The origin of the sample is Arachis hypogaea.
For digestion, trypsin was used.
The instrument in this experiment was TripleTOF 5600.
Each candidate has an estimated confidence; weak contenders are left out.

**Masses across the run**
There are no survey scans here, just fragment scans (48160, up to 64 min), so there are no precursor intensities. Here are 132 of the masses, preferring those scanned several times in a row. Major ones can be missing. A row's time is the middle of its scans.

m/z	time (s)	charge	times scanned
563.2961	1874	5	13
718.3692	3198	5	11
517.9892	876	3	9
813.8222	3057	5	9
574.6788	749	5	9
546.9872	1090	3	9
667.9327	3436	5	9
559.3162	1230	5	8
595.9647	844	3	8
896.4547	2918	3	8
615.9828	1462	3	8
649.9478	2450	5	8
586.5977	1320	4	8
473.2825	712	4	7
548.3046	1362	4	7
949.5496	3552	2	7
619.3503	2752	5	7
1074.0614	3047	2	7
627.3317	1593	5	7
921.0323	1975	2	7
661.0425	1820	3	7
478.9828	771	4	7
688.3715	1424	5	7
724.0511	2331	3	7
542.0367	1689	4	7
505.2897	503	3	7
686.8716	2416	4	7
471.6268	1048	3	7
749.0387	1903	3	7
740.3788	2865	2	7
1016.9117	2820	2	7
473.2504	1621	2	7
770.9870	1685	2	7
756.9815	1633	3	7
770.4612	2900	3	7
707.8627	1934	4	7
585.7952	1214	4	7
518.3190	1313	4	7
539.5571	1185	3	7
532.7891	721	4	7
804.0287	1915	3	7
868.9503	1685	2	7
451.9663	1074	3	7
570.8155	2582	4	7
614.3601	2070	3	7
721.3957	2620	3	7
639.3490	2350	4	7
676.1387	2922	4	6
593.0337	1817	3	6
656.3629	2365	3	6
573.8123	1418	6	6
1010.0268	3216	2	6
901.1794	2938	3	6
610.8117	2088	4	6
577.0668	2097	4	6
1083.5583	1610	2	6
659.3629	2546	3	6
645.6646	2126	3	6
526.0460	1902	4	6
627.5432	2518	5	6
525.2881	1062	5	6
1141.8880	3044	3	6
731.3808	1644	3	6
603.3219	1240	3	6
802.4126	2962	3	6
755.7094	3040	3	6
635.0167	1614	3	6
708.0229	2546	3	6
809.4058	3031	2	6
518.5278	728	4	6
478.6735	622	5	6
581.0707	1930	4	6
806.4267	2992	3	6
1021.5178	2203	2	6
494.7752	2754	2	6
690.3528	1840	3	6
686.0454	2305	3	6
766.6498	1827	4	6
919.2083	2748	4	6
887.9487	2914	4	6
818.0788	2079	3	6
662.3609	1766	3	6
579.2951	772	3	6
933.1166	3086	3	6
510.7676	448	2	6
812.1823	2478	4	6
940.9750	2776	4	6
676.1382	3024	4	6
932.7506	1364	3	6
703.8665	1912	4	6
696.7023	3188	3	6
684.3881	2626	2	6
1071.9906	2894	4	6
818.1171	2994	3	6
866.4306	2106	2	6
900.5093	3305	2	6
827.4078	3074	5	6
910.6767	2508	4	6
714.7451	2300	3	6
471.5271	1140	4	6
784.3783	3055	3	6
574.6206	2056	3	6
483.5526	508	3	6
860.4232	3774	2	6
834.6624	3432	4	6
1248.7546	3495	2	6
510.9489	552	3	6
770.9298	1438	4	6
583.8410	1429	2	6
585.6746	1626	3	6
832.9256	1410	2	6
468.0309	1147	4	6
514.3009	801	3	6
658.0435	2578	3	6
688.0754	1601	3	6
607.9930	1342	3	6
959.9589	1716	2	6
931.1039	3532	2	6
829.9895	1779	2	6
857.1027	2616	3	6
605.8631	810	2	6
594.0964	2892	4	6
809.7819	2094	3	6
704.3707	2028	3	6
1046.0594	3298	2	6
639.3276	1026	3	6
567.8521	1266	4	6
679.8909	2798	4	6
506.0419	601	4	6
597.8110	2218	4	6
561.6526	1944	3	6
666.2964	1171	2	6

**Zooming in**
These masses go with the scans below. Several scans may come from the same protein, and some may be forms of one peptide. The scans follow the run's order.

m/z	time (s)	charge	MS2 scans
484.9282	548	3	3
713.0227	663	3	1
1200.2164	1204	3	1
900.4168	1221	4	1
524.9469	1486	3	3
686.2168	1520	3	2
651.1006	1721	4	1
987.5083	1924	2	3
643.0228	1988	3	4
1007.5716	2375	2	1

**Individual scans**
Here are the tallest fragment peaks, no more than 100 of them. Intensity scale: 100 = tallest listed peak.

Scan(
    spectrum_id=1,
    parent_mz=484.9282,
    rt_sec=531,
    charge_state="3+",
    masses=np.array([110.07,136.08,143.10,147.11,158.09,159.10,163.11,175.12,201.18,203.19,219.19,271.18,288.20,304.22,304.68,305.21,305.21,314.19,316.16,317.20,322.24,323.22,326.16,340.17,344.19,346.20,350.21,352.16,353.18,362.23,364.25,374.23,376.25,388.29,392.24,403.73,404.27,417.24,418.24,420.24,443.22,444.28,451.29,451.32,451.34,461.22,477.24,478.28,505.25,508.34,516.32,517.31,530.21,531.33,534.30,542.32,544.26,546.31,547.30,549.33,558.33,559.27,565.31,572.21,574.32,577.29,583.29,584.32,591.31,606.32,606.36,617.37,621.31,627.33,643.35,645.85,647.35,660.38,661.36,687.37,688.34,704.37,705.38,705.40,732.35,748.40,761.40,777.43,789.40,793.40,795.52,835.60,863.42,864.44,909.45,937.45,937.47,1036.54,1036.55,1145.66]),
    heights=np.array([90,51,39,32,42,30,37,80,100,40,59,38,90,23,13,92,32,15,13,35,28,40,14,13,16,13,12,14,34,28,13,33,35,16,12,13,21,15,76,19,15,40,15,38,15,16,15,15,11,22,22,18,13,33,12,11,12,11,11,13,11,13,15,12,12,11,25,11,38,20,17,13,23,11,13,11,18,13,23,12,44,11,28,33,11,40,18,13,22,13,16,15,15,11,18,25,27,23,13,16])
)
What each peak is:
y1 +R 175.12
y2 +I 288.20
y3 +E 417.24
y4 +V 516.32
y5 +M 647.35
y6 +T 748.40
y7 +D 863.42
b3 +[iTRAQ8plex]-RED 705.38
b5 +TM 937.47
b6 +V 1036.54
b7(2+) +E 583.29
y1-NH3 158.09
y2-NH3 271.18
b3-H2O 687.37
b3-NH3 688.34
b3-H2O(2+) 344.19
b4-NH3 789.40
intact tag 305.21
Sequences that fit:
* [iTRAQ8plex]-REDTMVEIR - firm, 99%
Protein: IBB domain-containing protein (Ahy_A09g044801, A0A445BKU3)

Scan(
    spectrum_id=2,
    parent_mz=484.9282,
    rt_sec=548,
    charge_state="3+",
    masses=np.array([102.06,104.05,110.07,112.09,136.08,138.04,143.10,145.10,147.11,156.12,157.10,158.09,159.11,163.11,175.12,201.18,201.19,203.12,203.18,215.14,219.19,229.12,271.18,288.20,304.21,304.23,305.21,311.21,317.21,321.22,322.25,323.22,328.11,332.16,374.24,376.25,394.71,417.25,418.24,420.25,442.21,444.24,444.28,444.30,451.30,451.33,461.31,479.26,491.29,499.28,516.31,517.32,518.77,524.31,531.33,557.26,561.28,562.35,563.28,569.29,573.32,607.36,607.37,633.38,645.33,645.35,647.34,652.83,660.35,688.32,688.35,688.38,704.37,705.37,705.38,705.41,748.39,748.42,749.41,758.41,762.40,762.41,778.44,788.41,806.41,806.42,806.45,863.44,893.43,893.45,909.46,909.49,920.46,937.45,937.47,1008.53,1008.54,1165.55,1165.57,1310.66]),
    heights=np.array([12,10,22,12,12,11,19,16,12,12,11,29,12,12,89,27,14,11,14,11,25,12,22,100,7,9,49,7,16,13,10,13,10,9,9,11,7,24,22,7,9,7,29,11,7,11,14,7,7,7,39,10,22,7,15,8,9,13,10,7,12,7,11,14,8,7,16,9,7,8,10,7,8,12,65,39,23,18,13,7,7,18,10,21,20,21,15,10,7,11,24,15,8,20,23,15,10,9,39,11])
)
The same precursor as scan 1 and at about the same time. The peaks in common include that scan's b3, b5, y1, y2, y3, y4, y5 and y7.
What each peak is:
y1 +R 175.12
y2 +I 288.20
y3 +E 417.25
y4 +V 516.31
y5 +M 647.34
y7 +DT 863.44
b1 +[iTRAQ8plex]-R 461.31
b3 +ED 705.38
b4 +T 806.42
b5 +M 937.47
b6(2+) +V 518.77
b7 +E 1165.57
y1-NH3 158.09
y2-NH3 271.18
y4-NH3 499.28
b2-NH3 573.32
b3-NH3 688.35
b4-H2O 788.41
b4-H2O(2+) 394.71
b5-NH3 920.46
a2 562.35
precursor-NH3(3+) 479.26
internal TMV 332.16
imm M 104.05
imm R-NH3 112.09
intact tag 305.21
Sequences that fit:
* [iTRAQ8plex]-REDTMVEIR - firm, 99%
Protein: IBB domain-containing protein (Ahy_A09g044801, A0A445BKU3)

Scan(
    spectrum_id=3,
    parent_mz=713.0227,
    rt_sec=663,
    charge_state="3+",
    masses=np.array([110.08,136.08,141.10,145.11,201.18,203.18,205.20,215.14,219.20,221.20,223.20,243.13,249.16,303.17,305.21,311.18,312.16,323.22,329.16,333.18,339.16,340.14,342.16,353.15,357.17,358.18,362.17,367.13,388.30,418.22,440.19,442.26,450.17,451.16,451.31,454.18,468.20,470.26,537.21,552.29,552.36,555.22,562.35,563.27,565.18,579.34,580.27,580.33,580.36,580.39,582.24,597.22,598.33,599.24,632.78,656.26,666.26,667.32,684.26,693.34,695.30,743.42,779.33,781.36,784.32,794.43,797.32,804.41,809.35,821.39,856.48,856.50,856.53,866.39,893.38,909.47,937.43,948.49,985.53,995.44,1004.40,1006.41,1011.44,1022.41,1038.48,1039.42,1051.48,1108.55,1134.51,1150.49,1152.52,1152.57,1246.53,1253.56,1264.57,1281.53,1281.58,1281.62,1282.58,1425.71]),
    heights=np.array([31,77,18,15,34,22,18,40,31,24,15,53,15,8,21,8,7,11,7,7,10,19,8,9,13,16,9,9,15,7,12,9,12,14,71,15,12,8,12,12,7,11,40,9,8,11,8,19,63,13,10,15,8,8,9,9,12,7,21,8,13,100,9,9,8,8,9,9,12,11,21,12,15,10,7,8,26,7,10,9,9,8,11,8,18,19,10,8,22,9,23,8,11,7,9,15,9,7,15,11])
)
What each peak is:
y1 +K[iTRAQ8plex] 451.31
y2 +E 580.36
y3 +Y 743.42
y4 +I 856.50
y5 +E 985.53
b2 +IE 243.13
b3 +N 357.17
b4 +L 470.26
b5 +Q 598.33
b8 +SHD 937.43
b9 +N 1051.48
b10 +T 1152.52
b11 +E 1281.58
y2-H2O 562.35
b3-H2O 339.16
b7-H2O 804.41
b10-H2O 1134.51
b11-NH3(2+) 632.78
a2 215.14
a4 442.26
a11 1253.56
internal QSH 353.15
internal HDN 367.13
imm Y 136.08
Sequences that fit:
* IENLQSHDNTEIYEK[iTRAQ8plex] - firm, 99%
Protein: IBB domain-containing protein (Ahy_A09g044801, A0A445BKU3)

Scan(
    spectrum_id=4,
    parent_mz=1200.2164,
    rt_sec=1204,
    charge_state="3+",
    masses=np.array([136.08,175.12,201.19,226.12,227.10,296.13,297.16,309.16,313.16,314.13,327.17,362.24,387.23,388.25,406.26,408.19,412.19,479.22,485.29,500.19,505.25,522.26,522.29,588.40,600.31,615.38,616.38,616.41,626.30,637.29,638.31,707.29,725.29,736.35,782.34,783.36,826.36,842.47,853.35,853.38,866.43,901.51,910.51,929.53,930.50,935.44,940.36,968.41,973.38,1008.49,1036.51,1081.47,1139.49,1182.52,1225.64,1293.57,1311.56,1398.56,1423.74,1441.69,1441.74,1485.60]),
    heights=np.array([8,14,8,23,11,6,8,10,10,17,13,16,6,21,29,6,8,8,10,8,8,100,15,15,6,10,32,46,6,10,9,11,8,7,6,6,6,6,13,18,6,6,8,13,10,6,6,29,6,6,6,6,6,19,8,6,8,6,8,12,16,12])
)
What each peak is:
y1 +R 175.12
y4 +PYS 522.26
y5 +D 637.29
y7 +SE 853.38
y8 +D 968.41
y9 +L 1081.47
y10 +T 1182.52
y11 +E 1311.56
b1 +[iTRAQ8plex]-T 406.26
b3 +PI 616.41
b6 +PES 929.53
b11 1441.74
y3-NH3 408.19
y4-NH3 505.25
y11-H2O 1293.57
b11-H2O 1423.74
a3 588.40
internal PQ 226.12
internal PE 227.10
internal PES-H2O 296.13
internal TPQ-H2O 309.16
internal PES 314.13
internal TPQ 327.17
Sequences that fit:
* [iTRAQ8plex]-TPIPESPQADTPQTTSGTSSETLDSEDPYSR - good, 90%
Protein: Protein NRT1/ PTR FAMILY 4.6 (Ahy_B03g062621, A0A444ZV86)

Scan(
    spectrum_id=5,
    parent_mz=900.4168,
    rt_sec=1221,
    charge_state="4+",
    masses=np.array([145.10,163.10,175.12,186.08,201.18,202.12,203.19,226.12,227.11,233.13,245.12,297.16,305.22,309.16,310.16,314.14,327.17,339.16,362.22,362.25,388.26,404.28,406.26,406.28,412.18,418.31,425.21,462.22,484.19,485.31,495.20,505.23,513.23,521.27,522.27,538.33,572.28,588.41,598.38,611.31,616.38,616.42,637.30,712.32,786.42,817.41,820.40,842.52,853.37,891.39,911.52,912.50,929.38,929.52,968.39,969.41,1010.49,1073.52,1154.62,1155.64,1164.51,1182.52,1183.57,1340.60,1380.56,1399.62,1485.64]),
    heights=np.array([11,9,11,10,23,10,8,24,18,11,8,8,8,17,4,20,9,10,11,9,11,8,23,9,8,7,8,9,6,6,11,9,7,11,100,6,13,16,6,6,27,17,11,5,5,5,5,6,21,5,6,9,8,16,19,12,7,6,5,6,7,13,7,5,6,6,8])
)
The same neutral mass as scan 4, in a different charge state and at about the same time. Recurring here: that scan's b1, b6, y1, y4, y5, y7, y8 and y10.
What each peak is:
y1 +R 175.12
y3 +YS 425.21
y4 +P 522.27
y5 +D 637.30
y7 +SE 853.37
y8 +D 968.39
y10 +TL 1182.52
y13 +SSE 1485.64
b1 +[iTRAQ8plex]-T 406.26
b6 929.52
b8 +PQ 1154.62
y2-NH3 245.12
y4-NH3 505.23
y10-H2O 1164.51
y12-H2O 1380.56
b2-H2O 485.31
b3-H2O 598.38
b6-H2O 911.52
a3 588.41
internal PQAD 412.18
internal PQADT 513.23
Sequences that fit:
* [iTRAQ8plex]-TPIPESPQADTPQTTSGTSSETLDSEDPYSR - good, 90%
Protein: Protein NRT1/ PTR FAMILY 4.6 (Ahy_B03g062621, A0A444ZV86)

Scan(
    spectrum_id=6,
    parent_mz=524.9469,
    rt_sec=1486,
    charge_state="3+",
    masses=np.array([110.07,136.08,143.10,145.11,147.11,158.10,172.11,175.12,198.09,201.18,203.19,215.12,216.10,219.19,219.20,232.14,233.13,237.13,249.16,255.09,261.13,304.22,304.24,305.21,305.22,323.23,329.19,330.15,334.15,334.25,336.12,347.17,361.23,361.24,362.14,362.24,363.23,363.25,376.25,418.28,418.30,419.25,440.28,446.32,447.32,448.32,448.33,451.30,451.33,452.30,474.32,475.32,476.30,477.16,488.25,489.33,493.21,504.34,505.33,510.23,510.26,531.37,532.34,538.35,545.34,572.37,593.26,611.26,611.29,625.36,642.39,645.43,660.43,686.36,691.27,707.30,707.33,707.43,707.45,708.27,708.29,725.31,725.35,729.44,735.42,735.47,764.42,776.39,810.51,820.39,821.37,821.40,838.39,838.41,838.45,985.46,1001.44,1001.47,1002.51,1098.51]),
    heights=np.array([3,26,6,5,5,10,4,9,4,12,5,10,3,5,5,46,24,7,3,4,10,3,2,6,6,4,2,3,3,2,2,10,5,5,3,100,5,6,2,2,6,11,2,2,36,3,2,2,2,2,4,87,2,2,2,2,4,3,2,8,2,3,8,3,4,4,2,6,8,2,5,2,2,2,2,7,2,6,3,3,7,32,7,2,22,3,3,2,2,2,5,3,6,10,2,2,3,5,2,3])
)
What each peak is:
y1 +R 175.12
y2 +G 232.14
y3 +D 347.17
y4 +Y 510.23
y5 +T 611.29
y6 +N 725.31
y7 +L 838.41
y8 +Y 1001.47
y9 +P 1098.51
b1 +[iTRAQ8plex]-G 362.24
b2 +I 475.32
b3 +P 572.37
b4 +Y 735.42
y2-NH3 215.12
y3-NH3 330.15
y4-NH3 493.21
y5-H2O 593.26
y6-H2O 707.30
y6-NH3 708.29
y7-H2O 820.39
y7-NH3 821.37
a1 334.25
a2 447.32
internal PY-CO 233.13
internal PY 261.13
internal YDG 336.12
imm Y 136.08
intact tag 305.21
Sequences that fit:
* [iTRAQ8plex]-GIPYLNTYDGR - firm, 99%
Protein: 40S ribosomal protein S4 (Ahy_A07g031815, A0A444YDJ9)

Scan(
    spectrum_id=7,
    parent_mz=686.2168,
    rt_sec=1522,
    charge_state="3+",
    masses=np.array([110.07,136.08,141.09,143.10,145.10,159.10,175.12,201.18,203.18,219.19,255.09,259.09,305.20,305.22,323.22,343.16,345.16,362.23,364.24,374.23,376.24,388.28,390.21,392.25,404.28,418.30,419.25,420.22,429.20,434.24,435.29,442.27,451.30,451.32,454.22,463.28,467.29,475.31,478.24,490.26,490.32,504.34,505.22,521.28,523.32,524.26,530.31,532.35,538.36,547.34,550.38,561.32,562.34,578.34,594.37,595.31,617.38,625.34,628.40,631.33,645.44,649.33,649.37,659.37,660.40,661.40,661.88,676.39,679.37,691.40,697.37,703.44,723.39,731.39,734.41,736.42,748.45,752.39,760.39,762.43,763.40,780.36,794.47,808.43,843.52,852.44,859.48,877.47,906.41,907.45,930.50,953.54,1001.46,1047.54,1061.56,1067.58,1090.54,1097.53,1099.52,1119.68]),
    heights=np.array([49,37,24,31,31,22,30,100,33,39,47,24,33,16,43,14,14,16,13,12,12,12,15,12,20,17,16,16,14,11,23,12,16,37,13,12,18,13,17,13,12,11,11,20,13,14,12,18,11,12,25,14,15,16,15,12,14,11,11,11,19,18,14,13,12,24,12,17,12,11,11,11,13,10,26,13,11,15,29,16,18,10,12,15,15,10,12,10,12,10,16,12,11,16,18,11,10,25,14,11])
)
What each peak is: none made
Sequences that fit: no confident match

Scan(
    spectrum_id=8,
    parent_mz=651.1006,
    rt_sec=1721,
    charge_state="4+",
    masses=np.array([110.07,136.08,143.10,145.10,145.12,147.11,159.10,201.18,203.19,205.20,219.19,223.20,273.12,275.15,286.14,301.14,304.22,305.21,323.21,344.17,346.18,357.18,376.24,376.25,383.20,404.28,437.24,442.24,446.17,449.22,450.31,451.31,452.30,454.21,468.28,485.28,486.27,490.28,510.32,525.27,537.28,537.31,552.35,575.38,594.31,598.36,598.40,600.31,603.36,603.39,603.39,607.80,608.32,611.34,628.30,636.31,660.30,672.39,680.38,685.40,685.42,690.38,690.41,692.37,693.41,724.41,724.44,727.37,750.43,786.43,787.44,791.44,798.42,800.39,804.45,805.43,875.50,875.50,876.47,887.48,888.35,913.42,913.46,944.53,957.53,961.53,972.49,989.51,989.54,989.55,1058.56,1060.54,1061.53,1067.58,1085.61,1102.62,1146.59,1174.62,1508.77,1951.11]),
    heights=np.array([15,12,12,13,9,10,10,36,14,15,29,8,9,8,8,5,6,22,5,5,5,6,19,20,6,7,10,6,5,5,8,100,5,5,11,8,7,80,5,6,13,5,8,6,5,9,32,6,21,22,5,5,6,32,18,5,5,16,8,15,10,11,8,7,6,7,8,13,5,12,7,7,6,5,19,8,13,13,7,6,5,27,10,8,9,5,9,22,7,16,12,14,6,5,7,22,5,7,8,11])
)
What each peak is:
y1 +K[iTRAQ8plex] 451.31
y2 +F 598.40
y3 +S 685.42
y6 +GNT 957.53
b1 +[iTRAQ8plex]-A 376.25
b2 +N 490.28
b3 +L 603.39
b4 +S 690.41
b5 +N 804.45
b6 +A 875.50
b7 +N 989.54
b8 +L 1102.62
y5-NH3(2+) 442.24
y13-NH3(2+) 798.42
b4-H2O 672.39
b5-H2O 786.43
b5-NH3 787.44
b7-NH3 972.49
b8-NH3 1085.61
a3 575.38
internal SNA 273.12
internal NLE 357.18
Sequences that fit:
* [iTRAQ8plex]-ANLSNANLEGALATGNTSFK[iTRAQ8plex] - firm, 99%
Protein: Thylakoid lumenal 15 kDa protein (Ahy_B03g063062, A0A444ZW84)

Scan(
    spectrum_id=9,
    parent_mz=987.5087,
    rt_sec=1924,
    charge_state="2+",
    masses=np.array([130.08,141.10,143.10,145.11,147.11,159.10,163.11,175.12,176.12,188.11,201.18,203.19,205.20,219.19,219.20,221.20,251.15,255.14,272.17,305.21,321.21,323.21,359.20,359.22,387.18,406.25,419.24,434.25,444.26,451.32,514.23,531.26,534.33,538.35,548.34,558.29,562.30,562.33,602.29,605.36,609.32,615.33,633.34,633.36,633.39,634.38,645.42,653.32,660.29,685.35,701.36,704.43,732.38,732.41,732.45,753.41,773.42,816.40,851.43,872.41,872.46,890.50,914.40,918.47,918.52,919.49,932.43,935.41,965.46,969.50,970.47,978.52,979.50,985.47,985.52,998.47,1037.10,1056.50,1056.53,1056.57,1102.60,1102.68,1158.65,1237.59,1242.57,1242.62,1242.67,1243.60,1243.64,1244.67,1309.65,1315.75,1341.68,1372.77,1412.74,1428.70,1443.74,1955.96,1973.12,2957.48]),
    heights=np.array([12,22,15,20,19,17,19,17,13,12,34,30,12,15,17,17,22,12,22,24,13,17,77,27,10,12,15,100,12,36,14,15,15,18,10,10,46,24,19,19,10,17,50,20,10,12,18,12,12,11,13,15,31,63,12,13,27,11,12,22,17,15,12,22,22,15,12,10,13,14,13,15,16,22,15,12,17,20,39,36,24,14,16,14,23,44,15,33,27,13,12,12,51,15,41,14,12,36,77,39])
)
What each peak is:
y2 +PR 272.17
y3 +S 359.20
y5 +GD 531.26
y6 +A 602.29
y7 +V 701.36
y9 +GN 872.41
y10 +L 985.52
y11 +A 1056.53
y12 +W 1242.62
y13 +V 1341.68
y14 +A 1412.74
b1 +[iTRAQ8plex]-E 434.25
b2 +Q 562.30
b3 +A 633.36
b4 +V 732.41
b5 +W 918.52
b10 1372.77
y5-NH3 514.23
b3-H2O 615.33
a2 534.33
a3 605.36
a4 704.43
a5 890.50
precursor-H2O(2+) 978.52
intact tag 305.21
Sequences that fit:
* [iTRAQ8plex]-EQAVWALGNVAGDSPR - firm, 99%
Protein: IBB domain-containing protein (Ahy_A09g044801, A0A445BKU3)

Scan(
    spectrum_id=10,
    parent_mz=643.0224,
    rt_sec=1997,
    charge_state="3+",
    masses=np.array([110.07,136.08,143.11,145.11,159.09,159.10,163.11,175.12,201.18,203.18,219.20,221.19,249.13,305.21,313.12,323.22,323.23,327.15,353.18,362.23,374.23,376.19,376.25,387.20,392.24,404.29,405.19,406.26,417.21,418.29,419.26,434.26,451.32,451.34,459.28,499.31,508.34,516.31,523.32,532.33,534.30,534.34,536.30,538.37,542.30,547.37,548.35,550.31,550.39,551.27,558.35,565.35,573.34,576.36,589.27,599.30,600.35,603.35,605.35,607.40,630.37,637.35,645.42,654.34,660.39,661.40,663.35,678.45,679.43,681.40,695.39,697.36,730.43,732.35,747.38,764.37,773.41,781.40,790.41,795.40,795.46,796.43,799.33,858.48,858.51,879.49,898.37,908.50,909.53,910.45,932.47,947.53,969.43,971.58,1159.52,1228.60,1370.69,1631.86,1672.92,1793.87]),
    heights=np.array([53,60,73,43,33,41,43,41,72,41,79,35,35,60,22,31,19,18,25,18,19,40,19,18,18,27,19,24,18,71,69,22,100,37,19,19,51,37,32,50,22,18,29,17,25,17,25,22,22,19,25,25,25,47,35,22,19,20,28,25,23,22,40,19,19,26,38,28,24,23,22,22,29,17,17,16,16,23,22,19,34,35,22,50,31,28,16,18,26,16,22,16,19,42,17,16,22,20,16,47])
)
What each peak is:
y1 +K[iTRAQ8plex] 451.32
y2 +V 550.39
y3 +G 607.40
b1 +[iTRAQ8plex]-N 419.26
b2 +I 532.33
b3 +L 645.42
precursor-NH3(3+) 637.35
imm Y 136.08
intact tag 305.21
Sequences that fit:
* [iTRAQ8plex]-NILGDGDPAYGVK[iTRAQ8plex] - tentative, 50%
Protein: Agenet domain-containing protein (Ahy_Scaffold6g108026, A0A444WPP3), if the peptide is right

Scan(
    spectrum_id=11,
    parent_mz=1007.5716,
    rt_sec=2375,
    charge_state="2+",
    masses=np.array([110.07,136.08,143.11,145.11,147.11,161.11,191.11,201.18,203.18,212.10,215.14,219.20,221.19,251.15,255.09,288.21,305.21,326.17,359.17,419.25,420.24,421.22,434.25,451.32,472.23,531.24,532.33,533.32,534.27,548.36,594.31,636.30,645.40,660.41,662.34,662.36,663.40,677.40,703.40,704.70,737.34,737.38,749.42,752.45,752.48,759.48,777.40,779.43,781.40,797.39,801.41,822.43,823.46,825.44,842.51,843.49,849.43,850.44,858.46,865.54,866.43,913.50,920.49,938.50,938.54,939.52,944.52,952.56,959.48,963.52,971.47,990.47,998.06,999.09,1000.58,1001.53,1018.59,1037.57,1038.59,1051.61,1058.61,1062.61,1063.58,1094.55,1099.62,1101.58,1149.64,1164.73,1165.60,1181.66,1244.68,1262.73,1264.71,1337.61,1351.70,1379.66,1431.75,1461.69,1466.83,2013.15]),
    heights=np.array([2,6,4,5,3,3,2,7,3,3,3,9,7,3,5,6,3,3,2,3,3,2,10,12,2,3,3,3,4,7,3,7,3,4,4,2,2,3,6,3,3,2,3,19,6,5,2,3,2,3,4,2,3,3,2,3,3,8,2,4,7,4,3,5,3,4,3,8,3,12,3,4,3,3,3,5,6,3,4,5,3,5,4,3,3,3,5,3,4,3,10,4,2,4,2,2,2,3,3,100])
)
What each peak is:
y1 +K[iTRAQ8plex] 451.32
y4 +PGF 752.45
y5 +L 865.54
y6 +S 952.56
y8 +IV 1164.73
b1 +[iTRAQ8plex]-E 434.25
b3 +SD 636.30
b5 +TL 850.44
b6 +I 963.52
b7 +V 1062.61
b8 +S 1149.64
b9 +L 1262.73
precursor-NH3(2+) 999.09
Sequences that fit:
* [iTRAQ8plex]-ESDTLIVSLPGFK[iTRAQ8plex] - firm, 99%
Protein: Uncharacterized protein (Ahy_A07g031588, A0A445C4J1)

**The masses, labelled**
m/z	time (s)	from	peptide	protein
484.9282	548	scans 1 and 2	[iTRAQ8plex]-REDTMVEIR	IBB domain-containing protein (A0A445BKU3)
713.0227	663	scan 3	IENLQSHDNTEIYEK[iTRAQ8plex]	IBB domain-containing protein (A0A445BKU3)
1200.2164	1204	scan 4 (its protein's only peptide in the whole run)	[iTRAQ8plex]-TPIPESPQADTPQTTSGTSSETLDSEDPYSR	Protein NRT1/ PTR FAMILY 4.6 (A0A444ZV86) (rests on one peptide)
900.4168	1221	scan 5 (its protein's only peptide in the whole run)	[iTRAQ8plex]-TPIPESPQADTPQTTSGTSSETLDSEDPYSR	Protein NRT1/ PTR FAMILY 4.6 (A0A444ZV86) (rests on one peptide)
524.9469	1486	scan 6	[iTRAQ8plex]-GIPYLNTYDGR	40S ribosomal protein S4 (A0A444YDJ9)
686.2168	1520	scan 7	unassigned	-
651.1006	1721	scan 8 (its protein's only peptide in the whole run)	[iTRAQ8plex]-ANLSNANLEGALATGNTSFK[iTRAQ8plex]	Thylakoid lumenal 15 kDa protein (A0A444ZW84) (rests on one peptide)
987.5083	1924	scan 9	[iTRAQ8plex]-EQAVWALGNVAGDSPR	IBB domain-containing protein (A0A445BKU3)
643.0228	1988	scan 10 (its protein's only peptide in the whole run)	[iTRAQ8plex]-NILGDGDPAYGVK[iTRAQ8plex] (only a guess)	Agenet domain-containing protein (A0A444WPP3), if the peptide is right (rests on one peptide)
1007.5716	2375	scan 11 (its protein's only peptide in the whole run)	[iTRAQ8plex]-ESDTLIVSLPGFK[iTRAQ8plex]	Uncharacterized protein (A0A445C4J1) (rests on one peptide)

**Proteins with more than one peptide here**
- Scans 1, 2, 3 and 9: 3 peptides of IBB domain-containing protein (Ahy_A09g044801, A0A445BKU3). These scans cover residues 31-39, 178-193 and 473-487 of its 1183 residues.